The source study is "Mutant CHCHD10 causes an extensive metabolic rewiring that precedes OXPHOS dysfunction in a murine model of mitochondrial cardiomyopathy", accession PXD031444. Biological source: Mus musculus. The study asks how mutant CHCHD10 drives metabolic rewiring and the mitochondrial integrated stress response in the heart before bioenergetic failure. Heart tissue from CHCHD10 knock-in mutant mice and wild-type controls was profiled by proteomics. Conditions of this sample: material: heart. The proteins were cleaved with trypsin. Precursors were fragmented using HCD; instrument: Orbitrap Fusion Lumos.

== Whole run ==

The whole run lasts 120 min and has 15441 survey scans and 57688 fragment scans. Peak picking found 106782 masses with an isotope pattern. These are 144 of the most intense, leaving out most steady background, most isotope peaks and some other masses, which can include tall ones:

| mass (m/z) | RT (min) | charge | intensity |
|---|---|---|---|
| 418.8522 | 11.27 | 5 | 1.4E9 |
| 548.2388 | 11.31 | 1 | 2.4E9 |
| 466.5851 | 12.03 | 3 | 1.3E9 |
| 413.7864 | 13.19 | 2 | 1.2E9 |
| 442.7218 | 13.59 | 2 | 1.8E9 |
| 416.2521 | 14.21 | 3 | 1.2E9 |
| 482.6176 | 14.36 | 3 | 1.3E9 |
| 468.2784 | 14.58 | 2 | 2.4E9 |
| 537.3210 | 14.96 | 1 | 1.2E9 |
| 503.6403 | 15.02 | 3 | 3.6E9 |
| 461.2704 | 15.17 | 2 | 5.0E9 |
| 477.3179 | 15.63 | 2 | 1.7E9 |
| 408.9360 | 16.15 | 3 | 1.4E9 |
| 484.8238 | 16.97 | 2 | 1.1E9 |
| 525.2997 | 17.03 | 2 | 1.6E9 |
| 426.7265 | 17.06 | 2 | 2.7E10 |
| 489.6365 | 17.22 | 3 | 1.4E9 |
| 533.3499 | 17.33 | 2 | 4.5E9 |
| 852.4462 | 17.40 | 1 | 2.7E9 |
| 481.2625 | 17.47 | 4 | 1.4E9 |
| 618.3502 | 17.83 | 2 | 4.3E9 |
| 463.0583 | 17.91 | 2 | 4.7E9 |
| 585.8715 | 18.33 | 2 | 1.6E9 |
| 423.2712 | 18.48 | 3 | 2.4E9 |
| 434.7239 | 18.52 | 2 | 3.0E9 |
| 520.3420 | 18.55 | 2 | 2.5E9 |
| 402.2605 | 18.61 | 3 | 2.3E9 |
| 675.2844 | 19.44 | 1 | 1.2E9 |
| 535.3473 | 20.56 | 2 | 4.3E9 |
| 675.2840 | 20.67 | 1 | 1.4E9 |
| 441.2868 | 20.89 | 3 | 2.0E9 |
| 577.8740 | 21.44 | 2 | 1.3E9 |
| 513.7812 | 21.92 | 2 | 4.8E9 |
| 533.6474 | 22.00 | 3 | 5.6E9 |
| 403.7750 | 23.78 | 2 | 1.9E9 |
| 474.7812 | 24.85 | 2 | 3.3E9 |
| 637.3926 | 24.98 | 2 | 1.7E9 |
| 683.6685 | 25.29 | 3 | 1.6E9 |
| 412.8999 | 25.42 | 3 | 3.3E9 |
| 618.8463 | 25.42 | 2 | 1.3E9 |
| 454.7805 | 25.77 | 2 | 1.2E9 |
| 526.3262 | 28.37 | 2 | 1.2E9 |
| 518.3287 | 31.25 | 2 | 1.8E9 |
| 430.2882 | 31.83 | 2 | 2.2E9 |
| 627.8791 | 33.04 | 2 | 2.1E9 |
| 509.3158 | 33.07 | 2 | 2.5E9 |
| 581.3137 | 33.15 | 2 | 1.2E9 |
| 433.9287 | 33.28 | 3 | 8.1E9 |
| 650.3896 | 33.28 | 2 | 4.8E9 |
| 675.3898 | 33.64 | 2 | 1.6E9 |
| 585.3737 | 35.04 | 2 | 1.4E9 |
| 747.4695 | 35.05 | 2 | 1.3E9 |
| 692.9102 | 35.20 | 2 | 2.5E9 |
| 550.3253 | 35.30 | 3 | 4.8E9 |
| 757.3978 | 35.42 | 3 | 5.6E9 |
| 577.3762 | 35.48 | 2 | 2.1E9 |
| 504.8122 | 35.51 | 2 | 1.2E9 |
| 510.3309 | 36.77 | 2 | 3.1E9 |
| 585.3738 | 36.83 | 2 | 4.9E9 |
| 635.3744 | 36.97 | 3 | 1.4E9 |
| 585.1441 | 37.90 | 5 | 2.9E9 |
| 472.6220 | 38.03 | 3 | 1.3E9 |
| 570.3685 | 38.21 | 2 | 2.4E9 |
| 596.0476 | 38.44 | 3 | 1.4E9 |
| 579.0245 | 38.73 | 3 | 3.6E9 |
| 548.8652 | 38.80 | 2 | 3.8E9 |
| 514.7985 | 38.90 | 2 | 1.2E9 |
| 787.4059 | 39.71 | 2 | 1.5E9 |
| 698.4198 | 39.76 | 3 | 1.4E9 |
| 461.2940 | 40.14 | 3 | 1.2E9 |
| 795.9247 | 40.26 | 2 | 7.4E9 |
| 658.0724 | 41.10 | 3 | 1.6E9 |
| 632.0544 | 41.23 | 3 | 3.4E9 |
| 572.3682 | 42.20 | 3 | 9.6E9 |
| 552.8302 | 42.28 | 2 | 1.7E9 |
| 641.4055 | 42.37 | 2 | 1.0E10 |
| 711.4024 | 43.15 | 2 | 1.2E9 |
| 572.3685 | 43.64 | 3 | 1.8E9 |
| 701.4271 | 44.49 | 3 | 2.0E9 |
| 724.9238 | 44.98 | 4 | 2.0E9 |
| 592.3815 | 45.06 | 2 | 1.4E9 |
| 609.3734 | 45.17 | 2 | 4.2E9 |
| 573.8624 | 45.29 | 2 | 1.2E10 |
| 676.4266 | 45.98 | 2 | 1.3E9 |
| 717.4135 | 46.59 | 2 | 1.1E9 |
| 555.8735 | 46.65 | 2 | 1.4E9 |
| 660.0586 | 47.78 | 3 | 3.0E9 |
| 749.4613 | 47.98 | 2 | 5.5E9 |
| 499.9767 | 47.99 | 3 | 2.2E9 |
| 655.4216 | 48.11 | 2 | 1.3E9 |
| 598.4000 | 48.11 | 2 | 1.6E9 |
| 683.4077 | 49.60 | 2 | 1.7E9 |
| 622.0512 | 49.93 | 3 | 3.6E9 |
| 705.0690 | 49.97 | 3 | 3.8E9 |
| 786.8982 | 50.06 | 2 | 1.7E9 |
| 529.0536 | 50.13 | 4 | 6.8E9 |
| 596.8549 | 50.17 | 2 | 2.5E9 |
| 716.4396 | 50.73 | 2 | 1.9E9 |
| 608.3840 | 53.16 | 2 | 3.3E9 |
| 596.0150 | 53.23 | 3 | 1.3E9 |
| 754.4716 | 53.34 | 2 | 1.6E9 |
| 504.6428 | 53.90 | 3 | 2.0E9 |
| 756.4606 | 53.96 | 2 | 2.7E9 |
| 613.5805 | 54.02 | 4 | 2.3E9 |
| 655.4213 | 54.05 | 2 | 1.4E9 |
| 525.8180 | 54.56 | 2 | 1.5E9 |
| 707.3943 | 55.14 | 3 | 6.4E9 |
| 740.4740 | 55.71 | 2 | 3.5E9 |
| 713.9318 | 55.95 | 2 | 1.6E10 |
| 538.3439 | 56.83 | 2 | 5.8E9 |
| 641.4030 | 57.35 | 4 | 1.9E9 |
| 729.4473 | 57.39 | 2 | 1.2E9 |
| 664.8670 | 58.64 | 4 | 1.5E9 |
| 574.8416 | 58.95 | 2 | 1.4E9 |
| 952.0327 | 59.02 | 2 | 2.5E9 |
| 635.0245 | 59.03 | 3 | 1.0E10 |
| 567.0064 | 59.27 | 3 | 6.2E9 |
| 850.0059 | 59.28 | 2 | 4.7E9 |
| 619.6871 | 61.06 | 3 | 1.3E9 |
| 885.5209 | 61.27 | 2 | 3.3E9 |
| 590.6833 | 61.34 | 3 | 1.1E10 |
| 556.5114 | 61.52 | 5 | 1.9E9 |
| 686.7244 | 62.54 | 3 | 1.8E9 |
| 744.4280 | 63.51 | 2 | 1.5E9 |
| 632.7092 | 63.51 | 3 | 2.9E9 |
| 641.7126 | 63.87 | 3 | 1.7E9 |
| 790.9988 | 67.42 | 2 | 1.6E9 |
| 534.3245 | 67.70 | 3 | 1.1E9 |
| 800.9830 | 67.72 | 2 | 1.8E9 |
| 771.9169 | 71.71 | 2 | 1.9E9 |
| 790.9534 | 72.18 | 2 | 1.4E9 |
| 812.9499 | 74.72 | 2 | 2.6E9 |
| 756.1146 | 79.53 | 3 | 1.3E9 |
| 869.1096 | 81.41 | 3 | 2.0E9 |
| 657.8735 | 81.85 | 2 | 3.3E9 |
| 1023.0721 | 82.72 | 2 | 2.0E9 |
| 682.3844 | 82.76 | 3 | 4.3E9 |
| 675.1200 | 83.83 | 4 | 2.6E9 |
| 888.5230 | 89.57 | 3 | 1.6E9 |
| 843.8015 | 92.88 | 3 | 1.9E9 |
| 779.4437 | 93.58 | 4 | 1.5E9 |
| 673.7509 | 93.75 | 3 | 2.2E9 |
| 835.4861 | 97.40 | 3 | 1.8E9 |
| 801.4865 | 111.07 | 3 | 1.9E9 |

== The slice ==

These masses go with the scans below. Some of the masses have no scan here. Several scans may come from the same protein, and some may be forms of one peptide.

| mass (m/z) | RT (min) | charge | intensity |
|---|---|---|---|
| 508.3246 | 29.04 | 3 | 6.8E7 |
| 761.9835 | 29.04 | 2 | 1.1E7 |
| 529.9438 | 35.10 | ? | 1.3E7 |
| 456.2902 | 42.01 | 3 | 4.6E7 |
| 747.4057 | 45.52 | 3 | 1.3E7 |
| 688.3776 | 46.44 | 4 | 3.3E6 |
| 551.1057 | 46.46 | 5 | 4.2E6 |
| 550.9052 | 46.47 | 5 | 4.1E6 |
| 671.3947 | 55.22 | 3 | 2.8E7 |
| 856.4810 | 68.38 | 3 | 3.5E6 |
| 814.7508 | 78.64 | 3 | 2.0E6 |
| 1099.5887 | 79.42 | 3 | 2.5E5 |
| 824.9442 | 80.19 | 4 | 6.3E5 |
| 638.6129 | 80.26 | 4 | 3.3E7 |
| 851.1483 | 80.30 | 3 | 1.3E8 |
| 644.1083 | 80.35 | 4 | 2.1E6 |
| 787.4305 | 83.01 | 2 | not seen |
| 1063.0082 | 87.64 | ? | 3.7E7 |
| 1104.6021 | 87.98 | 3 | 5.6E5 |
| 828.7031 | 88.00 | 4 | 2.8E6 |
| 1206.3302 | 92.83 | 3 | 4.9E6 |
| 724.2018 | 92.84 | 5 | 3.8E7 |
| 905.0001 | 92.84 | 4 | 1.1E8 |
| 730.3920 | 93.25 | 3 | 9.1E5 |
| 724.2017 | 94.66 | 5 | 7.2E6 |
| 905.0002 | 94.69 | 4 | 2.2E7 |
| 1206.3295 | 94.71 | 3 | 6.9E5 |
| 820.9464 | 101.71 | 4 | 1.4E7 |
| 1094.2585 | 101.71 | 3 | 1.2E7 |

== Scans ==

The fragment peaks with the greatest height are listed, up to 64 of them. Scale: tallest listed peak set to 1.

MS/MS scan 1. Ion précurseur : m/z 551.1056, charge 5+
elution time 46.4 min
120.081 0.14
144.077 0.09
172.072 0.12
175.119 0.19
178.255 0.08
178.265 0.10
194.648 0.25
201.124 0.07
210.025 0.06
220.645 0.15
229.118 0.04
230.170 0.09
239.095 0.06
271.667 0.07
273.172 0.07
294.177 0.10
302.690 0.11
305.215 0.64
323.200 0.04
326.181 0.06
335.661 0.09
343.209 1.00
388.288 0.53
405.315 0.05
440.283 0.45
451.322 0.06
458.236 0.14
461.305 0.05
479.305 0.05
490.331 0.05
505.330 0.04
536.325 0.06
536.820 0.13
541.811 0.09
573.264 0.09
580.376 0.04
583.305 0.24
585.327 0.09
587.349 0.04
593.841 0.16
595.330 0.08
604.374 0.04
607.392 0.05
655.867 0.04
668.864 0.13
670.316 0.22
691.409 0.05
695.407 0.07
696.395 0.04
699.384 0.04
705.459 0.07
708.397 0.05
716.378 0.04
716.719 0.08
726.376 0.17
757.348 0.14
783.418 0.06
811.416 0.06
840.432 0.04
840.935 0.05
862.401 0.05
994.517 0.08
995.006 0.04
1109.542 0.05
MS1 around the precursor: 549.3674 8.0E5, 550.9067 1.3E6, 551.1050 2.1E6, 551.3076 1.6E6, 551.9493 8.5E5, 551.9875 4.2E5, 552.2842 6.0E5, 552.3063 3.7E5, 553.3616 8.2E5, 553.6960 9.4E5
Fragment ions:
* 175.119 = y1+ +R
* 343.209 = y3+ +PA
* 458.236 = y4+ +D
* 573.264 = y5+ +D
* 670.316 = y6+ +P
* 335.661 = y6++
* 757.348 = y7+ +S
* 595.330 = y8++ +K[TMTpro]
* 668.864 = y9++ +F
* 726.376 = y10++ +D
* 840.432 = y12++ +DL
* 536.325 = b4++
* 593.841 = b5++ +D
* 326.181 = y3-NH3+
* 585.327 = b5-NH3++
* 699.384 = b7-NH3++
* 695.407 = int(DFK[TMTpro])
* 120.081 = imm(F)
* 305.215 = whole tag
* 840.935 = y12++ isotope
Call: [TMTpro]-NGK[TMTpro]YDLDFK[TMTpro]SPDDPAR isolated at M+1
ID confidence: secure

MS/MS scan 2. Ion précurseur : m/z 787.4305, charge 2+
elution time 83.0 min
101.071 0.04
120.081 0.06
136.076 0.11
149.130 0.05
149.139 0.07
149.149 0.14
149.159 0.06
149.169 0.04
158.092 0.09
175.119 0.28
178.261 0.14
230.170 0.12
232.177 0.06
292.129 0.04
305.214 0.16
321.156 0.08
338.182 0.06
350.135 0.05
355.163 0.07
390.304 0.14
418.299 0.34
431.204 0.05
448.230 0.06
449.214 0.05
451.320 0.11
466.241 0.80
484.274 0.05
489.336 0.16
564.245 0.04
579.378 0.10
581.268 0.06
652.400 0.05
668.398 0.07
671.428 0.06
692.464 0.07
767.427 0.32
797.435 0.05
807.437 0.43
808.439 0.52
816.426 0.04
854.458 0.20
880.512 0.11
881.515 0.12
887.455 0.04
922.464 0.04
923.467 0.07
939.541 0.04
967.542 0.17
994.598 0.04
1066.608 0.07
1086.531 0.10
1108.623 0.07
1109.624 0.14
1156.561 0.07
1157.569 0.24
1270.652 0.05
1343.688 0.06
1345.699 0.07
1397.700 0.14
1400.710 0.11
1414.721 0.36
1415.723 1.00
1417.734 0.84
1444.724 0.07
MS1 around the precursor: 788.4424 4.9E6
Fragment ions:
* 175.119 = y1+ +R
* 338.182 = y2+ +Y
* 466.241 = y3+ +Q
* 581.268 = y4+ +D
* 807.437 = y6+ +IL
* 922.464 = y7+ +D
* 1156.561 = y9+ +AY
* 418.299 = b1+ +[TMTpro]-L
* 489.336 = b2+ +A
* 652.400 = b3+ +Y
* 767.427 = b4+ +D
* 880.512 = b5+ +I
* 1108.623 = b7+ +LD
* 158.092 = y1-NH3+
* 321.156 = y2-NH3+
* 448.230 = y3-H2O+
* 449.214 = y3-NH3+
* 564.245 = y4-NH3+
* 390.304 = a1+
* 350.135 = int(AYD)
* 101.071 = imm(Q)
* 136.076 = imm(Y)
* 305.214 = whole tag
* 881.515 = b5+ isotope
Call: [TMTpro]-LAYDILDQYR
ID confidence: secure

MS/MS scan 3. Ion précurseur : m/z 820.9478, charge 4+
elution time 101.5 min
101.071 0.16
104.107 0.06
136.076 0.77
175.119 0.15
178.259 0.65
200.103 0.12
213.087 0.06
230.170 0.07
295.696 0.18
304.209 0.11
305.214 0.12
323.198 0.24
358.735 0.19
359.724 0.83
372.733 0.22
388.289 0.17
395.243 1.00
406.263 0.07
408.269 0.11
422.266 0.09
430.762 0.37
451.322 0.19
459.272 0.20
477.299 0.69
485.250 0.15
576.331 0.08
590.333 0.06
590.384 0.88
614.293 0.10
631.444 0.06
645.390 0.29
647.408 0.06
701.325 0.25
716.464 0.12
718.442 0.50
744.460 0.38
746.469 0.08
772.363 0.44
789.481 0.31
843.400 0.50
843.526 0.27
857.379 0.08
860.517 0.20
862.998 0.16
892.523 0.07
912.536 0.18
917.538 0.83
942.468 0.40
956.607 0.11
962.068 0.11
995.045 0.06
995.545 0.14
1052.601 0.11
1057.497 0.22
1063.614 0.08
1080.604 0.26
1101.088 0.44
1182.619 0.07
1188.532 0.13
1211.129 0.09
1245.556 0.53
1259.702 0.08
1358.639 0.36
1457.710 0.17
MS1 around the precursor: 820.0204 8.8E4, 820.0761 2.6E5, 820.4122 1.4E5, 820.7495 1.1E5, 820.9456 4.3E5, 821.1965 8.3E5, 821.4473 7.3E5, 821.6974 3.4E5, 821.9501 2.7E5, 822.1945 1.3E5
Fragment ions:
* 175.119 = y1+ +R
* 485.250 = y3+ +FY
* 614.293 = y4+ +E
* 701.325 = y5+ +S
* 772.363 = y6+ +A
* 843.400 = y7+ +A
* 942.468 = y8+ +V
* 1057.497 = y9+ +D
* 1188.532 = y10+ +M
* 1245.556 = y11+ +G
* 1358.639 = y12+ +I
* 1457.710 = y13+ +V
* 995.045 = y15++ +K[TMTpro]V
* 1101.088 = y17++ +PD
* 1182.619 = y18++ +Y
* 1211.129 = y19++ +G
* 406.263 = b1+ +[TMTpro]-T
* 477.299 = b2+ +A
* 590.384 = b3+ +I
* 718.442 = b4+ +Q
* 789.481 = b5+ +A
* 860.517 = b6+ +A
* 917.538 = b7+ +G
* 1080.604 = b8+ +Y
* 862.998 = b11++ +PDK[TMTpro]
* 912.536 = b12++ +V
* 962.068 = b13++ +V
* 1052.601 = a8+
* 200.103 = int(QA)
* 213.087 = int(PD)
* 631.444 = int(K[TMTpro]VV)
* 645.390 = int(PDK[TMTpro])
* 647.408 = int(DK[TMTpro]V)
* 744.460 = int(PDK[TMTpro]V)
* 746.469 = int(DK[TMTpro]VV)
* 843.526 = int(PDK[TMTpro]VV)
* 956.607 = int(PDK[TMTpro]VVI)
* 101.071 = imm(Q)
* 136.076 = imm(Y)
* 305.214 = whole tag
* 995.545 = y15++ isotope
Call: [TMTpro]-TAIQAAGYPDK[TMTpro]VVIGMDVAASEFYR
ID confidence: secure

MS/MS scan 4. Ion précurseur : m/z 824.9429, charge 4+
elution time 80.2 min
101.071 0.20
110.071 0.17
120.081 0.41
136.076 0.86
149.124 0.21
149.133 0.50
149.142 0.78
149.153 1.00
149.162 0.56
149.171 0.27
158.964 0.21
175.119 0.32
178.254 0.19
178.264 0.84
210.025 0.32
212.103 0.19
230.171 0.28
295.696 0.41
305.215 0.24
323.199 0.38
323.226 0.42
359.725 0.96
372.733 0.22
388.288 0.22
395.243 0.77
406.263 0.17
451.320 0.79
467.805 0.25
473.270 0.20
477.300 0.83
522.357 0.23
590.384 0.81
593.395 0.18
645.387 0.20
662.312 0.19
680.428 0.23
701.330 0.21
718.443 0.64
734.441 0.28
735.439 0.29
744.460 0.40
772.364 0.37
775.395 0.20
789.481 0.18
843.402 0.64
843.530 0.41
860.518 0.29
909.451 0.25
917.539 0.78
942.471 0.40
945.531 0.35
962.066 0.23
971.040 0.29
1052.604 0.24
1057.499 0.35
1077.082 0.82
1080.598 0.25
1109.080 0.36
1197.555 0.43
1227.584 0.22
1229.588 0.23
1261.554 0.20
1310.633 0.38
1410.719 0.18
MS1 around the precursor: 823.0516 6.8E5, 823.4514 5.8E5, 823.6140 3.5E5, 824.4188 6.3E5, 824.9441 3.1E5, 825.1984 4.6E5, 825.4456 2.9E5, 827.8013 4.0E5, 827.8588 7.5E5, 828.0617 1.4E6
Relative to scan 3, this peptide measures about 15.98 Da heavier. The peaks in common include that scan's b8+, b13++, y1+, y5+, y6+, y7+, y8+ and y9+. Moved by the same mass, divided by the ion's charge: that scan's y11+ to 1261.554, y17++ to 1109.080.
Fragment ions:
* 175.119 = y1+ +R
* 701.330 = y5+
* 772.364 = y6+ +A
* 843.402 = y7+ +A
* 942.471 = y8+ +V
* 1057.499 = y9+ +D
* 1261.554 = y11+ +GM[Oxidation]
* 1109.080 = y17++
* 406.263 = b1+ +[TMTpro]-T
* 477.300 = b2+ +A
* 590.384 = b3+ +I
* 718.443 = b4+ +Q
* 789.481 = b5+ +A
* 860.518 = b6+ +A
* 917.539 = b7+ +G
* 1080.598 = b8+ +Y
* 962.066 = b13++
* 1197.555 = y11-CH4SO+
* 1310.633 = y12-CH4SO+
* 1077.082 = y17-CH4SO++
* 1052.604 = a8+
* 645.387 = int(PDK[TMTpro])
* 744.460 = int(PDK[TMTpro]V)
* 843.530 = int(PDK[TMTpro]VV)
* 101.071 = imm(Q)
* 120.081 = imm(F)
* 136.076 = imm(Y)
* 305.215 = whole tag
Call: [TMTpro]-TAIQAAGYPDK[TMTpro]VVIGM[Oxidation]DVAASEFYR
ID confidence: secure

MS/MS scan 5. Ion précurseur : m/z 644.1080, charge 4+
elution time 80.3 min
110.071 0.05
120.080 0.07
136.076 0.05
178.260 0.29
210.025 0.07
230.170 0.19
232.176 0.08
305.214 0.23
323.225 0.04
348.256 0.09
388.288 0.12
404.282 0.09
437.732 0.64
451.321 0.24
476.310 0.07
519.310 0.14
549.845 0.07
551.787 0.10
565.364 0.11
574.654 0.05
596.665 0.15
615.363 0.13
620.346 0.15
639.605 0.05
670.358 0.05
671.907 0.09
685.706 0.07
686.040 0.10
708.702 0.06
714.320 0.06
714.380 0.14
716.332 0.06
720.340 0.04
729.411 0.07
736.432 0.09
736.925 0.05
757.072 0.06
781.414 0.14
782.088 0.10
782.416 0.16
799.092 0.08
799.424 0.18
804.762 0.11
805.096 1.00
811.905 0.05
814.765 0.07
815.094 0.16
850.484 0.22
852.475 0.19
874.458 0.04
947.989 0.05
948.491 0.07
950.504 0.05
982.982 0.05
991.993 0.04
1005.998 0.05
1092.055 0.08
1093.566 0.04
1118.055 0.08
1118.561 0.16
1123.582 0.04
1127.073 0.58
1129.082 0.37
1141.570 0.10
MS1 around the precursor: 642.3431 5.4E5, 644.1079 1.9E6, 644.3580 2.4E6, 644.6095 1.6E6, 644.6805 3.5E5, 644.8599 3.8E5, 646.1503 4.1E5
Fragment ions:
* 451.321 = y1+ +K[TMTpro]
* 565.364 = y2+ +N
* 874.458 = y5+ +GTE[Cation:Na]
* 437.732 = y5++
* 551.787 = y7++ +LD
* 811.905 = y11++
* 685.706 = y12+++ +K[TMTpro]
* 404.282 = b1+ +[TMTpro]-V
* 519.310 = b2+ +D
* 476.310 = b3++ +K[TMTpro]
* 549.845 = b4++ +F
* 615.363 = b5++ +M
* 671.907 = b6++ +I
* 736.432 = b7++ +E
* 850.484 = b9++ +LD
* 799.424 = y4-H2O+
* 639.605 = precursor-H2O++++
* 120.080 = imm(F)
* 305.214 = whole tag
* 686.040 = y12+++ isotope
Call: [TMTpro]-VDK[TMTpro]FMIELDGTENK[TMTpro] with a sodium ion in place of a proton (+21.982 Da); the site is not settled
ID confidence: probable

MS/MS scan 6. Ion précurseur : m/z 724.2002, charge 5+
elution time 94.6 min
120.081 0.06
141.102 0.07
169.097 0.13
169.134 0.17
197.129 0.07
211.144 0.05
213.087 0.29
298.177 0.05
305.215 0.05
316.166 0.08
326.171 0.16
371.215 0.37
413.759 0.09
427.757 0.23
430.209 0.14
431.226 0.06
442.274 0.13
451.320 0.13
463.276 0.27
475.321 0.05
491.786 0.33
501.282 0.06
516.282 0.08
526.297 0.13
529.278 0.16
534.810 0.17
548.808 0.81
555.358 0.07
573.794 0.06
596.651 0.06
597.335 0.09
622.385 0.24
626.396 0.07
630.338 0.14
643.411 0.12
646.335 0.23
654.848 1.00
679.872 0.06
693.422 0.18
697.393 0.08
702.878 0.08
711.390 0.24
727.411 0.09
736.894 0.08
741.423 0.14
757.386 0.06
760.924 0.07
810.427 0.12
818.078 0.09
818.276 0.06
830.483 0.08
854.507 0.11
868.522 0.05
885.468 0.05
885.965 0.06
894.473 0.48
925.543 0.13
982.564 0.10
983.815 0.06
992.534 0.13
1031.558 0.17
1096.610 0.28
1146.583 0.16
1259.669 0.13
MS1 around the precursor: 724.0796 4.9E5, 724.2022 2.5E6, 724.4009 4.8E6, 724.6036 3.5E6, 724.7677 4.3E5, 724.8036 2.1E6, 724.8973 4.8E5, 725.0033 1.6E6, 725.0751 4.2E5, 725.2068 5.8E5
Fragment ions:
* 451.320 = y1+ +K[TMTpro]
* 622.385 = y3+ +GN
* 693.422 = y4+ +A
* 830.483 = y5+ +H
* 1031.558 = y8+ +GGS
* 516.282 = y8++
* 1146.583 = y9+ +N[Deamidated]
* 573.794 = y9++
* 1259.669 = y10+ +I
* 630.338 = y10++
* 679.872 = y11++ +V
* 736.894 = y12++ +N
* 810.427 = y13++ +F
* 894.473 = y15++ +PA
* 596.651 = y15+++
* 992.534 = y17++ +PV
* 442.274 = b1+ +[TMTpro]-H
* 555.358 = b2+ +I
* 626.396 = b3+ +A
* 741.423 = b4+ +D
* 371.215 = b4++
* 854.507 = b5+ +L
* 427.757 = b5++
* 925.543 = b6+ +A
* 463.276 = b6++
* 982.564 = b7+ +G
* 491.786 = b7++
* 1096.610 = b8+ +N
* 548.808 = b8++
* 597.335 = b9++ +P
* 654.848 = b10++ +D
* 711.390 = b11++ +L
* 760.924 = b12++ +V
* 885.468 = y15-H2O++
* 885.965 = y15-NH3++
* 646.335 = b10-NH3++
* 702.878 = b11-NH3++
* 141.102 = int(PA-CO)
* 169.097 = int(PA)
* 169.134 = int(PV-CO)
* 197.129 = int(PV)
* 211.144 = int(LP)
* 213.087 = int(PD)
* 316.166 = int(PAF)
* 326.171 = int(PDL)
* 430.209 = int(PAFN)
* 529.278 = int(PAFNV)
* 120.081 = imm(F)
* 305.215 = whole tag
Call: [TMTpro]-HIADLAGNPDLVLPVPAFNVIN[Deamidated]GGSHAGNK[TMTpro]
ID confidence: secure

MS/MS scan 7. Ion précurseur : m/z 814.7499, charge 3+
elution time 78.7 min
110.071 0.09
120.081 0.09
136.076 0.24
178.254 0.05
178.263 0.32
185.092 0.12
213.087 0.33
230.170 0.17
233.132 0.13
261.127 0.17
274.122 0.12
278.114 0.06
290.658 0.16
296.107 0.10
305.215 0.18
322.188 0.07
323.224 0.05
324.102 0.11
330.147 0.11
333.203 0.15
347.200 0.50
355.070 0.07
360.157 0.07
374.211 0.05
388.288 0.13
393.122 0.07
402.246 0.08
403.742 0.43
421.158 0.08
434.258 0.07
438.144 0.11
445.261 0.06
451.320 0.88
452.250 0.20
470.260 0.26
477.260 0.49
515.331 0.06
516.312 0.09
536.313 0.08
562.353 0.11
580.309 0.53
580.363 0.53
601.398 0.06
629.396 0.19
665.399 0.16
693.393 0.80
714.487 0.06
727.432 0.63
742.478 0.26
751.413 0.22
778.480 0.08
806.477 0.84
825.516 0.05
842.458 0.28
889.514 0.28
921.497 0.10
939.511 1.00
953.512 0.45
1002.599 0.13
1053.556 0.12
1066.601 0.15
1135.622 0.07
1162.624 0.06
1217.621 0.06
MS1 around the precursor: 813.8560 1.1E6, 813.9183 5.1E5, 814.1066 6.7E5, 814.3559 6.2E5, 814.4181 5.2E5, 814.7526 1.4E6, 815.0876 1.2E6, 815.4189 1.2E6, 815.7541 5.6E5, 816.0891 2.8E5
Fragment ions:
* 451.320 = y1+ +K[TMTpro]
* 580.363 = y2+ +E
* 727.432 = y3+ +F
* 842.458 = y4+ +D
* 939.511 = y5+ +P
* 470.260 = y5++
* 1053.556 = y6+ +N
* 452.250 = b1+ +[TMTpro]-M[Oxidation]
* 580.309 = b2+ +Q
* 693.393 = b3+ +L
* 806.477 = b4+ +I
* 953.512 = b5+ +M[Oxidation]
* 1066.601 = b6+ +L
* 562.353 = y2-H2O+
* 921.497 = y5-H2O+
* 516.312 = b2-CH4SO+
* 629.396 = b3-CH4SO+
* 742.478 = b4-CH4SO+
* 889.514 = b5-CH4SO+
* 1002.599 = b6-CH4SO+
* 1162.624 = b7-CH4SO+
* 665.399 = a3+
* 778.480 = a4+
* 185.092 = int(PD-CO)
* 213.087 = int(PD)
* 233.132 = int(IM[Oxidation]-CO)
* 261.127 = int(IM[Oxidation])
* 274.122 = int(LC[Carbamidomethyl])
* 278.114 = int(YN)
* 296.107 = int(C[Carbamidomethyl]Y-CO)
* 324.102 = int(C[Carbamidomethyl]Y)
* 360.157 = int(PDF)
* 374.211 = int(LIM[Oxidation])
* 421.158 = int(M[Oxidation]LC[Carbamidomethyl])
* 438.144 = int(C[Carbamidomethyl]YN)
* 120.081 = imm(F)
* 136.076 = imm(Y)
* 305.215 = whole tag
Call: [TMTpro]-M[Oxidation]QLIM[Oxidation]LC[Carbamidomethyl]YNPDFEK[TMTpro]
ID confidence: secure

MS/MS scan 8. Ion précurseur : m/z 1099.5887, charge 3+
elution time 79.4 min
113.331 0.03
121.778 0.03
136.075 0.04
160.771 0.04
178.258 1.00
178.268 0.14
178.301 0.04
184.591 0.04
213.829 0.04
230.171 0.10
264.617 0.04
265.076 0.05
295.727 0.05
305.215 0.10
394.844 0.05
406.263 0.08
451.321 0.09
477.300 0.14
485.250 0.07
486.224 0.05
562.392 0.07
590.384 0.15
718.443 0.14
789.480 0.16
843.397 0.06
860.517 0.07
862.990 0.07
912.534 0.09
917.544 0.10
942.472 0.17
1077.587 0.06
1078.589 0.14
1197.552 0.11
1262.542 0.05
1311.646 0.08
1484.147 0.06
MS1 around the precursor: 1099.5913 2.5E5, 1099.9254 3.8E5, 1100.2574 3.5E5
Same neutral mass as scan 4, at another charge. Shared peaks include scan 4's b2+, b3+, b4+, b5+, b6+, b7+, y7+ and y8+.
Fragment ions:
* 485.250 = y3+ +FYR
* 843.397 = y7+
* 942.472 = y8+ +V
* 406.263 = b1+ +[TMTpro]-T
* 477.300 = b2+ +A
* 590.384 = b3+ +I
* 718.443 = b4+ +Q
* 789.480 = b5+ +A
* 860.517 = b6+ +A
* 917.544 = b7+ +G
* 862.990 = b11++
* 912.534 = b12++ +V
* 1197.552 = y11-CH4SO+
* 562.392 = a3+
* 136.075 = imm(Y)
* 305.215 = whole tag
Call: [TMTpro]-TAIQAAGYPDK[TMTpro]VVIGM[Oxidation]DVAASEFYR
ID confidence: secure

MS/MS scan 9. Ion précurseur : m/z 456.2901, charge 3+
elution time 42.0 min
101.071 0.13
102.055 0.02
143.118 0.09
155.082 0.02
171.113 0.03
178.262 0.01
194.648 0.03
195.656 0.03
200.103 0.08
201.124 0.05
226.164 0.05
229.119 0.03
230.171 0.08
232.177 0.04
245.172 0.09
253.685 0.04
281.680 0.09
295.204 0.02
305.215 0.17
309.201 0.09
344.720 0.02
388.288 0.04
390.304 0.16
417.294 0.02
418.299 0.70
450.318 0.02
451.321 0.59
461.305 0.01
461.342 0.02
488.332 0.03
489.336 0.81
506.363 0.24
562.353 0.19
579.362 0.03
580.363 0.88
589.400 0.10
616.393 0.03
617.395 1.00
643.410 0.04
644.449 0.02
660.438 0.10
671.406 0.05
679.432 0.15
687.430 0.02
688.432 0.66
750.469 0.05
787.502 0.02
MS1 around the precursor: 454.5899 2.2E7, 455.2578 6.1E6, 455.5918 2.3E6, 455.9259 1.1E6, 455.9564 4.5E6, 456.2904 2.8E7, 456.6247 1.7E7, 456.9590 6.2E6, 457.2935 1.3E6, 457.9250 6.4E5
Fragment ions:
* 451.321 = y1+ +K[TMTpro]
* 226.164 = y1++
* 580.363 = y2+ +E
* 679.432 = y3+ +V
* 750.469 = y4+ +A
* 418.299 = b1+ +[TMTpro]-I
* 489.336 = b2+ +A
* 617.395 = b3+ +Q
* 688.432 = b4+ +A
* 787.502 = b5+ +V
* 562.353 = y2-H2O+
* 281.680 = y2-H2O++
* 671.406 = b4-NH3+
* 390.304 = a1+
* 461.342 = a2+
* 589.400 = a3+
* 660.438 = a4+
* 143.118 = int(AV-CO)
* 171.113 = int(AV)
* 200.103 = int(AQ)
* 201.124 = int(VE-CO)
* 229.119 = int(VE)
* 101.071 = imm(Q)
* 102.055 = imm(E)
* 305.215 = whole tag
Call: [TMTpro]-IAQAVEK[TMTpro]
ID confidence: secure

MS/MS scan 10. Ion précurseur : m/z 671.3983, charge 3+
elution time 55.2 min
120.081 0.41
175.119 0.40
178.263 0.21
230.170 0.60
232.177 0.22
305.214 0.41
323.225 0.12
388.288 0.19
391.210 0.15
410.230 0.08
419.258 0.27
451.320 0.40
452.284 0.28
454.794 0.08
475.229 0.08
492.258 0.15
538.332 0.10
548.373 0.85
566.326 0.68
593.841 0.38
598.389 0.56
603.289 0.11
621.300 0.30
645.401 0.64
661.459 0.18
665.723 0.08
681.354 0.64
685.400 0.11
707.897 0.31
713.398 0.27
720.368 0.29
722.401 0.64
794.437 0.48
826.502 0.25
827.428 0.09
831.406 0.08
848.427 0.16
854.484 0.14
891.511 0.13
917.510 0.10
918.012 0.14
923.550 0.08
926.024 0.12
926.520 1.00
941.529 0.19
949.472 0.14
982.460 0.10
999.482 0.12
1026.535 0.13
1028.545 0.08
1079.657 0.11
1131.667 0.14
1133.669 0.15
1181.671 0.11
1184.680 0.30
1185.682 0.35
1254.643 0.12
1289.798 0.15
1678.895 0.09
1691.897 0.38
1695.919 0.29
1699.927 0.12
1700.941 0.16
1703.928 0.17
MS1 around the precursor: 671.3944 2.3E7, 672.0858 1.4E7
Fragment ions:
* 451.320 = y1+ +K[TMTpro]
* 598.389 = y2+ +F
* 826.502 = y4+ +LD
* 941.529 = y5+ +D
* 419.258 = b1+ +[TMTpro]-N
* 454.794 = b3++ +GK[TMTpro]
* 593.841 = b5++ +YD
* 707.897 = b7++ +LD
* 665.723 = precursor-NH3+++
* 120.081 = imm(F)
* 305.214 = whole tag
Call: [TMTpro]-NGK[TMTpro]YDLDFK[TMTpro]
ID confidence: probable

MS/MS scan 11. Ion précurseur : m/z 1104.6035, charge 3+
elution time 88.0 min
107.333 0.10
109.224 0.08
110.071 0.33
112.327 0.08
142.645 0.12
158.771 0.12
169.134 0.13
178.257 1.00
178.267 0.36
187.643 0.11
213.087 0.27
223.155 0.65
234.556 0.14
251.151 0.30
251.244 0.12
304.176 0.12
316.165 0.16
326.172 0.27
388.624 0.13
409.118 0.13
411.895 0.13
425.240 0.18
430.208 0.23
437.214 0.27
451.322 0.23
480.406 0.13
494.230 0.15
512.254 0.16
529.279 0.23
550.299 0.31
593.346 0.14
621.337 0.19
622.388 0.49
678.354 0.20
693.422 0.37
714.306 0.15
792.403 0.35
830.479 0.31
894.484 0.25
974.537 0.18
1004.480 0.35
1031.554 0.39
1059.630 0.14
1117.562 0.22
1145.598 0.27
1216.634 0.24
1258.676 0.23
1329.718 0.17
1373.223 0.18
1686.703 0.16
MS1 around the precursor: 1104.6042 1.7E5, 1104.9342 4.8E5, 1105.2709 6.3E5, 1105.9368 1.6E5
Relative to scan 6, this peptide measures about 305.18 Da lighter. The peaks in common include that scan's y1+, y3+, y4+, y5+ and y8+.
Fragment ions:
* 451.322 = y1+ +K[TMTpro]
* 622.388 = y3+ +GN
* 693.422 = y4+ +A
* 830.479 = y5+ +H
* 974.537 = y7+ +GS
* 1031.554 = y8+ +G
* 1145.598 = y9+ +N
* 1258.676 = y10+ +I
* 251.151 = b2+ +HI
* 437.214 = b4+ +AD
* 550.299 = b5+ +L
* 621.337 = b6+ +A
* 678.354 = b7+ +G
* 792.403 = b8+ +N
* 1004.480 = b10+ +PD
* 1117.562 = b11+ +L
* 1216.634 = b12+ +V
* 1329.718 = b13+ +L
* 1373.223 = y25-NH3++
* 304.176 = b3-H2O+
* 494.230 = b10-NH3++
* 223.155 = a2+
* 213.087 = int(PD)
* 316.165 = int(PAF)
* 326.172 = int(PDL)
* 425.240 = int(PDLV)
* 430.208 = int(PAFN)
* 529.279 = int(PAFNV)
* 110.071 = imm(H)
Call: HIADLAGNPDLVLPVPAFNVINGGSHAGNK[TMTpro]
ID confidence: secure

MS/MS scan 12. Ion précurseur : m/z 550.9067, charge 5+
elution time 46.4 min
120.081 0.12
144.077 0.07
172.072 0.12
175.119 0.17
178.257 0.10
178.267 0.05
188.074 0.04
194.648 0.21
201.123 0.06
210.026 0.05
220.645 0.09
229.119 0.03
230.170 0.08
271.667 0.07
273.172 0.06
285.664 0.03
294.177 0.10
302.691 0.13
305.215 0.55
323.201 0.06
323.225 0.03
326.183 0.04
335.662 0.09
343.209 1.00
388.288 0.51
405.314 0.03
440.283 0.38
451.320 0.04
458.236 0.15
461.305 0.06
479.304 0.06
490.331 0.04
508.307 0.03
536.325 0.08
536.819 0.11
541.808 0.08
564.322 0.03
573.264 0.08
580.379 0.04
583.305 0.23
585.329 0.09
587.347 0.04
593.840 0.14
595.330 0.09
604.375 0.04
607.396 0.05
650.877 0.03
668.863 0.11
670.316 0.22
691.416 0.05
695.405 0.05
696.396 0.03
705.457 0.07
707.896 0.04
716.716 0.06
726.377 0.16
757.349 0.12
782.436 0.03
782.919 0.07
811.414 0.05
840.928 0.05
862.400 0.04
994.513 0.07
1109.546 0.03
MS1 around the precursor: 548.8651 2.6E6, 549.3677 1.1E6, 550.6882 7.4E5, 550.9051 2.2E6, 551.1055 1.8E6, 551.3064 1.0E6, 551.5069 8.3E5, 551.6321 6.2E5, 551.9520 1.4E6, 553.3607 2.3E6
Fragment ions:
* 175.119 = y1+ +R
* 343.209 = y3+ +PA
* 458.236 = y4+ +D
* 573.264 = y5+ +D
* 670.316 = y6+ +P
* 335.662 = y6++
* 757.349 = y7+ +S
* 595.330 = y8++ +K[TMTpro]
* 668.863 = y9++ +F
* 726.377 = y10++ +D
* 782.919 = y11++ +L
* 536.325 = b4++
* 593.840 = b5++ +D
* 707.896 = b7++ +LD
* 326.183 = y3-NH3+
* 585.329 = b5-NH3++
* 695.405 = int(DFK[TMTpro])
* 782.436 = int(DFK[TMTpro]S)
* 120.081 = imm(F)
* 305.215 = whole tag
Call: [TMTpro]-NGK[TMTpro]YDLDFK[TMTpro]SPDDPAR
ID confidence: secure

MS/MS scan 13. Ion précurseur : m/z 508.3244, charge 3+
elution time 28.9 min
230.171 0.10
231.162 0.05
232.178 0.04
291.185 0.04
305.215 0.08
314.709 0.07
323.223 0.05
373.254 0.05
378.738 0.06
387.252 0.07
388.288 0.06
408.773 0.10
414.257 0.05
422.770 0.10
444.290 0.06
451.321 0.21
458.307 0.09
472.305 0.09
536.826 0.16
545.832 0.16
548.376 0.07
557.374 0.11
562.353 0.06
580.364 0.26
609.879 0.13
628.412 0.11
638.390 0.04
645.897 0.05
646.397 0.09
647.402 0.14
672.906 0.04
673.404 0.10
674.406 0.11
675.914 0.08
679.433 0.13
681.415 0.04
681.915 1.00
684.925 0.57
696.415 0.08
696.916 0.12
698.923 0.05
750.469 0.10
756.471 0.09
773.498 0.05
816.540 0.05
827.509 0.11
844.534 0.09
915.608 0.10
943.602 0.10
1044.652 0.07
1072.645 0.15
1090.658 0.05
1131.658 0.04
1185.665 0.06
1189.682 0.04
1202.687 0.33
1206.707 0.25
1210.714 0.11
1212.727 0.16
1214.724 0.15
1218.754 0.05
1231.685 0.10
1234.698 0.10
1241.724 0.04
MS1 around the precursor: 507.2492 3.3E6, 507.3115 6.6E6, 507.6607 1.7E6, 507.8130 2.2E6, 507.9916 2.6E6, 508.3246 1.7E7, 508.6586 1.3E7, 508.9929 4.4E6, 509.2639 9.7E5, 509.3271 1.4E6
Compared with scan 9, this peptide measures about 156.10 Da heavier. The peaks in common include scan 9's y1+, y2+, y3+ and y4+. Shifted by that mass: scan 9's b3+ to 773.498 (b4+ here), b4+ to 844.534 (b5+ here), b5+ to 943.602 (b6+ here).
Fragment ions:
* 451.321 = y1+ +K[TMTpro]
* 580.364 = y2+ +E
* 679.433 = y3+ +V
* 750.469 = y4+ +A
* 231.162 = b1++ +[TMTpro]-R
* 323.223 = b3++ +IA
* 773.498 = b4+ +Q
* 387.252 = b4++
* 844.534 = b5+ +A
* 422.770 = b5++
* 943.602 = b6+ +V
* 472.305 = b6++
* 1072.645 = b7+ +E
* 536.826 = b7++
* 562.353 = y2-H2O+
* 557.374 = b2-NH3+
* 628.412 = b3-NH3+
* 314.709 = b3-NH3++
* 756.471 = b4-NH3+
* 378.738 = b4-NH3++
* 827.509 = b5-NH3+
* 414.257 = b5-NH3++
* 816.540 = a5+
* 915.608 = a6+
* 1044.652 = a7+
* 305.215 = whole tag
Call: [TMTpro]-RIAQAVEK[TMTpro]
ID confidence: secure

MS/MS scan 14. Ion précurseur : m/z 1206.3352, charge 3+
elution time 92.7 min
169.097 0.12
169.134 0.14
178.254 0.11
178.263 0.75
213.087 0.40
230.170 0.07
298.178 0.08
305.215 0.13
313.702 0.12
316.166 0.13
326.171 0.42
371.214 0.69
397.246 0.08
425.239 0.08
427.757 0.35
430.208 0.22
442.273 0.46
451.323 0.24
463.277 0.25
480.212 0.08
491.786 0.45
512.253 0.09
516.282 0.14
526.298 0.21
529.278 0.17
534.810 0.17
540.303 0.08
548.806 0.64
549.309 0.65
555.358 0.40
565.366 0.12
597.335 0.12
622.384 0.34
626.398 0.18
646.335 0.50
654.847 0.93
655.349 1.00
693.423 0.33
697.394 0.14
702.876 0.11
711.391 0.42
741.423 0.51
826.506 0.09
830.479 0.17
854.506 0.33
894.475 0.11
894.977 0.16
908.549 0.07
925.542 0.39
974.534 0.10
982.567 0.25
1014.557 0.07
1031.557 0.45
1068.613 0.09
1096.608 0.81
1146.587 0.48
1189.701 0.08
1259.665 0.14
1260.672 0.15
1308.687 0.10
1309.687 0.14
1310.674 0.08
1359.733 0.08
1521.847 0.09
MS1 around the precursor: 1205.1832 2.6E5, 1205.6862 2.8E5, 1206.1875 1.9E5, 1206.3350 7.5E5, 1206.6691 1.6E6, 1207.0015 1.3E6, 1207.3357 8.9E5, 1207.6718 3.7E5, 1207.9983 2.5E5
The same neutral mass as scan 6, in a different charge state, but 2 min earlier. Shared peaks include scan 6's y3+, y4+, y5+, y8+, y8++, y9+, y10+ and y15++.
Fragment ions:
* 451.323 = y1+ +K[TMTpro]
* 565.366 = y2+ +N
* 622.384 = y3+ +G
* 693.423 = y4+ +A
* 830.479 = y5+ +H
* 974.534 = y7+ +GS
* 1031.557 = y8+ +G
* 516.282 = y8++
* 1146.587 = y9+ +N[Deamidated]
* 1259.665 = y10+ +I
* 894.475 = y15++
* 442.273 = b1+ +[TMTpro]-H
* 555.358 = b2+ +I
* 626.398 = b3+ +A
* 313.702 = b3++
* 741.423 = b4+ +D
* 371.214 = b4++
* 854.506 = b5+ +L
* 427.757 = b5++
* 925.542 = b6+ +A
* 463.277 = b6++
* 982.567 = b7+ +G
* 491.786 = b7++
* 1096.608 = b8+ +N
* 548.806 = b8++
* 597.335 = b9++ +P
* 1308.687 = b10+ +D
* 654.847 = b10++
* 711.391 = b11++ +L
* 646.335 = b10-NH3++
* 702.876 = b11-NH3++
* 826.506 = a5+
* 1068.613 = a8+
* 169.097 = int(PA)
* 213.087 = int(PD)
* 316.166 = int(PAF)
* 326.171 = int(PDL)
* 425.239 = int(PDLV)
* 430.208 = int(PAFN)
* 529.278 = int(PAFNV)
* 305.215 = whole tag
* 549.309 = b8++ isotope
* 655.349 = b10++ isotope
* 894.977 = y15++ isotope
* 1260.672 = y10+ isotope
* 1309.687 = b10+ isotope
Call: [TMTpro]-HIADLAGNPDLVLPVPAFNVIN[Deamidated]GGSHAGNK[TMTpro]
ID confidence: secure

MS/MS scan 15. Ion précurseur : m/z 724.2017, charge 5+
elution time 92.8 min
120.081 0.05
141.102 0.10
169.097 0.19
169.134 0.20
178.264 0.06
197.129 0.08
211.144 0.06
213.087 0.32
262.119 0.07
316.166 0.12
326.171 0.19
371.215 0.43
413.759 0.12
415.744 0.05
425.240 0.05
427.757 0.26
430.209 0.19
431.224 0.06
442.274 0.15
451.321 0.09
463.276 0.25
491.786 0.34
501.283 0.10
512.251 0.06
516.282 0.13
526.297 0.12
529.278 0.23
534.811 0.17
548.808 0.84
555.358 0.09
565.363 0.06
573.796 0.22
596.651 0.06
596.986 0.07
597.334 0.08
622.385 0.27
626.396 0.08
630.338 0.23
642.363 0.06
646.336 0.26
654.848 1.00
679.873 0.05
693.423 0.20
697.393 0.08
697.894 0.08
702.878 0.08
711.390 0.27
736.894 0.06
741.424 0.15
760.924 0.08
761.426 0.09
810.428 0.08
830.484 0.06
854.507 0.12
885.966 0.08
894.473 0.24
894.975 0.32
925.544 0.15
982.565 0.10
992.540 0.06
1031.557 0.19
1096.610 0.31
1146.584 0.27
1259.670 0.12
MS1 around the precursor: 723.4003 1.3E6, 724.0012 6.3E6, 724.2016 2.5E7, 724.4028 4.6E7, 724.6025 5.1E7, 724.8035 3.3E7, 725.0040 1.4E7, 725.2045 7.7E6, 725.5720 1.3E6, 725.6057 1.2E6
The same precursor as scan 6, but 2 min earlier. Recurring here: scan 6's y10+, y10++, y11++, y12++, y13++, y15++, y15+++ and y17++.
Fragment ions:
* 451.321 = y1+ +K[TMTpro]
* 565.363 = y2+ +N
* 622.385 = y3+ +G
* 693.423 = y4+ +A
* 830.484 = y5+ +H
* 415.744 = y5++
* 1031.557 = y8+ +GGS
* 516.282 = y8++
* 1146.584 = y9+ +N[Deamidated]
* 573.796 = y9++
* 1259.670 = y10+ +I
* 630.338 = y10++
* 679.873 = y11++ +V
* 736.894 = y12++ +N
* 810.428 = y13++ +F
* 894.473 = y15++ +PA
* 596.651 = y15+++
* 992.540 = y17++ +PV
* 442.274 = b1+ +[TMTpro]-H
* 555.358 = b2+ +I
* 626.396 = b3+ +A
* 741.424 = b4+ +D
* 371.215 = b4++
* 854.507 = b5+ +L
* 427.757 = b5++
* 925.544 = b6+ +A
* 463.276 = b6++
* 982.565 = b7+ +G
* 491.786 = b7++
* 1096.610 = b8+ +N
* 548.808 = b8++
* 597.334 = b9++ +P
* 654.848 = b10++ +D
* 711.390 = b11++ +L
* 760.924 = b12++ +V
* 885.966 = y15-NH3++
* 646.336 = b10-NH3++
* 702.878 = b11-NH3++
* 141.102 = int(PA-CO)
* 169.097 = int(PA)
* 169.134 = int(PV-CO)
* 197.129 = int(PV)
* 211.144 = int(LP)
* 213.087 = int(PD)
* 262.119 = int(FN)
* 316.166 = int(PAF)
* 326.171 = int(PDL)
* 425.240 = int(PDLV)
* 430.209 = int(PAFN)
* 529.278 = int(PAFNV)
* 642.363 = int(PAFNVI)
* 120.081 = imm(F)
* 596.986 = y15+++ isotope
* 761.426 = b12++ isotope
* 894.975 = y15++ isotope
Call: [TMTpro]-HIADLAGNPDLVLPVPAFNVIN[Deamidated]GGSHAGNK[TMTpro]
ID confidence: secure

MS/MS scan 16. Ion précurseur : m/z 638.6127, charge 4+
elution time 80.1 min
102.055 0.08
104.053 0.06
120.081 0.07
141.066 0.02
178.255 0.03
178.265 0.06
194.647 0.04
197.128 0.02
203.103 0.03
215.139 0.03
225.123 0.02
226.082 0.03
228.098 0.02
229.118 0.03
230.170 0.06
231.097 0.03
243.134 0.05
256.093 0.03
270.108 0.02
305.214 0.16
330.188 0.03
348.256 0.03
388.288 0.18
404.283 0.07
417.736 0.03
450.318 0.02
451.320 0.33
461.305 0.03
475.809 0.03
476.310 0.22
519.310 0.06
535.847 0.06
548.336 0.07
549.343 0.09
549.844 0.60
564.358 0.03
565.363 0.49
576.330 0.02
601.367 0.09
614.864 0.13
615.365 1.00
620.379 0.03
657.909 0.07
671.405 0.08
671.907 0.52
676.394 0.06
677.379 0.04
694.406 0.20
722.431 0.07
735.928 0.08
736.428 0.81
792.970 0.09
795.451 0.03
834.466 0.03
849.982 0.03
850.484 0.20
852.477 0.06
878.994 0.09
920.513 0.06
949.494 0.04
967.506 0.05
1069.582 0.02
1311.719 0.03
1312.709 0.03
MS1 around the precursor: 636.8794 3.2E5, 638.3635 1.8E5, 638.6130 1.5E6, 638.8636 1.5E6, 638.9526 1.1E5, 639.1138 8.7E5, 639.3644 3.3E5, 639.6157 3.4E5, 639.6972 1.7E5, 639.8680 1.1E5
Against scan 5, this peptide measures about 21.98 Da lighter. Recurring here: scan 5's b3++, b4++, b5++, b6++, b7++, b9++, y1+ and y2+. Moved by the same mass: scan 5's y5+ to 852.477.
Fragment ions:
* 451.320 = y1+ +K[TMTpro]
* 565.363 = y2+ +N
* 694.406 = y3+ +E
* 795.451 = y4+ +T
* 852.477 = y5+ +G
* 967.506 = y6+ +D
* 404.283 = b1+ +[TMTpro]-V
* 519.310 = b2+ +D
* 476.310 = b3++ +K[TMTpro]
* 549.844 = b4++ +F
* 615.365 = b5++ +M
* 671.907 = b6++ +I
* 736.428 = b7++ +E
* 792.970 = b8++ +L
* 850.484 = b9++ +D
* 878.994 = b10++ +G
* 548.336 = y2-NH3+
* 676.394 = y3-H2O+
* 677.379 = y3-NH3+
* 834.466 = y5-H2O+
* 417.736 = y5-H2O++
* 949.494 = y6-H2O+
* 920.513 = b11-H2O++
* 203.103 = int(TE-CO)
* 215.139 = int(IE-CO)
* 225.123 = int(IE-H2O)
* 229.118 = int(LD)
* 231.097 = int(TE)
* 243.134 = int(IE)
* 102.055 = imm(E)
* 104.053 = imm(M)
* 120.081 = imm(F)
* 305.214 = whole tag
Call: [TMTpro]-VDK[TMTpro]FMIELDGTENK[TMTpro]
ID confidence: secure

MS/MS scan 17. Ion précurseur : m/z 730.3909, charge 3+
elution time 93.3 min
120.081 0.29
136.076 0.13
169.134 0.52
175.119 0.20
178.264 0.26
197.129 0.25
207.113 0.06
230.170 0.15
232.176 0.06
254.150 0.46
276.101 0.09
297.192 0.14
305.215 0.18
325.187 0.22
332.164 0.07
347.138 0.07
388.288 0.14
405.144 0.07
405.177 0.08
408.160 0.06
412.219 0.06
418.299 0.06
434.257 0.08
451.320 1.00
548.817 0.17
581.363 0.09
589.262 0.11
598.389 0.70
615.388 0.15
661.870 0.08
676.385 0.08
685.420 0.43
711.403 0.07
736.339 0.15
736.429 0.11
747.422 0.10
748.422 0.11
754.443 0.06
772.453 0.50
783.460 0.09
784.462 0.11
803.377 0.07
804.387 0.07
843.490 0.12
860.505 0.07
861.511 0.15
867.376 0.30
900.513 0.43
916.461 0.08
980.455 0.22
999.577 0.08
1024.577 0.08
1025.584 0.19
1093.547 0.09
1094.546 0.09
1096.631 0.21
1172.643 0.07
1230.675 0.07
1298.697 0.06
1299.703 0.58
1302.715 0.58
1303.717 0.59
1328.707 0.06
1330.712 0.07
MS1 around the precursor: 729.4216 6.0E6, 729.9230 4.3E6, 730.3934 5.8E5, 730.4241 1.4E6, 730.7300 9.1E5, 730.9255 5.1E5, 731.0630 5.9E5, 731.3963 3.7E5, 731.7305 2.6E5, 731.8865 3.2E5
Fragment ions:
* 451.320 = y1+ +K[TMTpro]
* 598.389 = y2+ +F
* 685.420 = y3+ +S
* 772.453 = y4+ +S
* 843.490 = y5+ +A
* 900.513 = y6+ +G
* 999.577 = y7+ +V
* 1096.631 = y8+ +P
* 548.817 = y8++
* 332.164 = b3+ +LAM[Oxidation]
* 589.262 = b5+ +QE
* 736.339 = b6+ +F
* 867.376 = b7+ +M
* 980.455 = b8+ +I
* 1093.547 = b9+ +L
* 581.363 = y2-NH3+
* 754.443 = y4-H2O+
* 803.377 = b7-CH4SO+
* 916.461 = b8-CH4SO+
* 169.134 = int(PV-CO)
* 197.129 = int(PV)
* 254.150 = int(PVG)
* 276.101 = int(M[Oxidation]Q)
* 325.187 = int(PVGA)
* 347.138 = int(AM[Oxidation]Q)
* 405.144 = int(M[Oxidation]QE)
* 405.177 = int(QEF)
* 408.160 = int(EFM)
* 412.219 = int(PVGAS)
* 120.081 = imm(F)
* 305.215 = whole tag
* 804.387 = b7-CH4SO+ isotope
* 1094.546 = b9+ isotope
Call: LAM[Oxidation]QEFMILPVGASSFK[TMTpro]
ID confidence: probable

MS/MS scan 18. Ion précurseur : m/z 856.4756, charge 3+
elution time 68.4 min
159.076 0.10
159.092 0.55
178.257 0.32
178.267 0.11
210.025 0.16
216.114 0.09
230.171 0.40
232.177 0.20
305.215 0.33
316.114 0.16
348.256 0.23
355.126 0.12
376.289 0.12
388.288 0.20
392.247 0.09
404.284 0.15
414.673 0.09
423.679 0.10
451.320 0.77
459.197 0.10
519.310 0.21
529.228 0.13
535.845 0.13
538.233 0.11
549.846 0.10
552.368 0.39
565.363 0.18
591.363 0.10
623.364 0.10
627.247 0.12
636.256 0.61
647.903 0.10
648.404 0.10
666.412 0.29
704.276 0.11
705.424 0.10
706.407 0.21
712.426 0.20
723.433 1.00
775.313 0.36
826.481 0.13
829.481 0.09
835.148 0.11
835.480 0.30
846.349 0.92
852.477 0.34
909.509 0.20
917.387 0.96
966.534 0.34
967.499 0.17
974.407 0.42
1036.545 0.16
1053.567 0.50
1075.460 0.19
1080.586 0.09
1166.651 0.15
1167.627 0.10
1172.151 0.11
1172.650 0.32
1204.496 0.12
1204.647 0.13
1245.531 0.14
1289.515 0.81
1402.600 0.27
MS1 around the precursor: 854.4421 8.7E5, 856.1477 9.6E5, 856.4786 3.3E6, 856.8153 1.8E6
Against scan 16, the neutral mass is about 15.98 Da heavier. The peaks in common include scan 16's b1+, b2+, b4++, y1+, y2+, y5+ and y6+. Shifted by that mass, divided by the ion's charge: that scan's b5++ to 623.364.
Fragment ions:
* 451.320 = y1+ +K[TMTpro]
* 565.363 = y2+ +N
* 852.477 = y5+ +GTE
* 967.499 = y6+ +D
* 1080.586 = y7+ +L
* 404.284 = b1+ +[TMTpro]-V
* 519.310 = b2+ +D
* 549.846 = b4++ +K[TMTpro]F
* 623.364 = b5++ +M[Oxidation]
* 376.289 = a1+
* 835.148 = precursor-CH4SO+++
* 305.215 = whole tag
* 835.480 = precursor-CH4SO+++ isotope
Call: [TMTpro]-VDK[TMTpro]FM[Oxidation]IELDGTENK[TMTpro]
ID confidence: probable

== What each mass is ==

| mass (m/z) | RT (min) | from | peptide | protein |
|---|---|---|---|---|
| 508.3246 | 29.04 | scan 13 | [TMTpro]-RIAQAVEK[TMTpro] | Eno3 |
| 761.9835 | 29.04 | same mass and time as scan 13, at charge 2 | [TMTpro]-RIAQAVEK[TMTpro] | Eno3 |
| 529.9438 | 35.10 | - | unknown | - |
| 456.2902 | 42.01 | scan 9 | [TMTpro]-IAQAVEK[TMTpro] | Eno3 |
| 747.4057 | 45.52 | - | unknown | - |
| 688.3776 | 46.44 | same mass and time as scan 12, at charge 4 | [TMTpro]-NGK[TMTpro]YDLDFK[TMTpro]SPDDPAR | Eno3 |
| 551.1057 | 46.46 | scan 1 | [TMTpro]-NGK[TMTpro]YDLDFK[TMTpro]SPDDPAR isolated at M+1 | Eno3 |
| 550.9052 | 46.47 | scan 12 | [TMTpro]-NGK[TMTpro]YDLDFK[TMTpro]SPDDPAR | Eno3 |
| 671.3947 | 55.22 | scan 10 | [TMTpro]-NGK[TMTpro]YDLDFK[TMTpro] | Eno3 |
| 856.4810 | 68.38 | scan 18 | [TMTpro]-VDK[TMTpro]FM[Oxidation]IELDGTENK[TMTpro] | Eno3 |
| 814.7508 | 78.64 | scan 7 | [TMTpro]-M[Oxidation]QLIM[Oxidation]LC[Carbamidomethyl]YNPDFEK[TMTpro] | Gstm1 |
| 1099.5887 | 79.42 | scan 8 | [TMTpro]-TAIQAAGYPDK[TMTpro]VVIGM[Oxidation]DVAASEFYR | Eno3 |
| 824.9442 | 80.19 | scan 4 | [TMTpro]-TAIQAAGYPDK[TMTpro]VVIGM[Oxidation]DVAASEFYR | Eno3 |
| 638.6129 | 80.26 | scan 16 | [TMTpro]-VDK[TMTpro]FMIELDGTENK[TMTpro] | Eno3 |
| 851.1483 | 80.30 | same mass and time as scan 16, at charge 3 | [TMTpro]-VDK[TMTpro]FMIELDGTENK[TMTpro] | Eno3 |
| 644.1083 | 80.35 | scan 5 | [TMTpro]-VDK[TMTpro]FMIELDGTENK[TMTpro] with a sodium ion in place of a proton (+21.982 Da); the site is not settled | Eno3 |
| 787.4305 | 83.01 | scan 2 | [TMTpro]-LAYDILDQYR | Gstm1 (or a close relative) |
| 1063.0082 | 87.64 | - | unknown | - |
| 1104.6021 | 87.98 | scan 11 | HIADLAGNPDLVLPVPAFNVINGGSHAGNK[TMTpro] | Eno3 |
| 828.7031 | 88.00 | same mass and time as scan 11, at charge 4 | HIADLAGNPDLVLPVPAFNVINGGSHAGNK[TMTpro] | Eno3 |
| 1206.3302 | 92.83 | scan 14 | [TMTpro]-HIADLAGNPDLVLPVPAFNVIN[Deamidated]GGSHAGNK[TMTpro] | Eno3 |
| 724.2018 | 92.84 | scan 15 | [TMTpro]-HIADLAGNPDLVLPVPAFNVIN[Deamidated]GGSHAGNK[TMTpro] | Eno3 |
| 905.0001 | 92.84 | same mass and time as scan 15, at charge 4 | [TMTpro]-HIADLAGNPDLVLPVPAFNVIN[Deamidated]GGSHAGNK[TMTpro] | Eno3 |
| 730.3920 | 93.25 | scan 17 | LAM[Oxidation]QEFMILPVGASSFK[TMTpro] | Eno3 |
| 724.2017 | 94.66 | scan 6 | [TMTpro]-HIADLAGNPDLVLPVPAFNVIN[Deamidated]GGSHAGNK[TMTpro] | Eno3 |
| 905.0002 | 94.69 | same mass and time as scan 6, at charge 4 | [TMTpro]-HIADLAGNPDLVLPVPAFNVIN[Deamidated]GGSHAGNK[TMTpro] | Eno3 |
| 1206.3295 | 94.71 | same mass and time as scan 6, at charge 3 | [TMTpro]-HIADLAGNPDLVLPVPAFNVIN[Deamidated]GGSHAGNK[TMTpro] | Eno3 |
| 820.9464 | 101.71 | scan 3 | [TMTpro]-TAIQAAGYPDK[TMTpro]VVIGMDVAASEFYR | Eno3 |
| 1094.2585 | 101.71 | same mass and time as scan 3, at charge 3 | [TMTpro]-TAIQAAGYPDK[TMTpro]VVIGMDVAASEFYR | Eno3 |

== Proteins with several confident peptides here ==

- Scans 1, 3, 4, 5, 6, 8, 9, 10, 11, 12, 13, 14, 15, 16, 17 and 18: 8 peptides of Beta-enolase (Eno3, P21550). These scans cover residues 90-103, 133-179, 229-269 and 327-334 of its 434 residues.
- Scans 2 and 7: 2 peptides of Glutathione S-transferase Mu 1 (Gstm1, P10649). These scans cover residues 109-122 and 159-168 of its 218 residues. 1 of the peptides could also come from a close relative.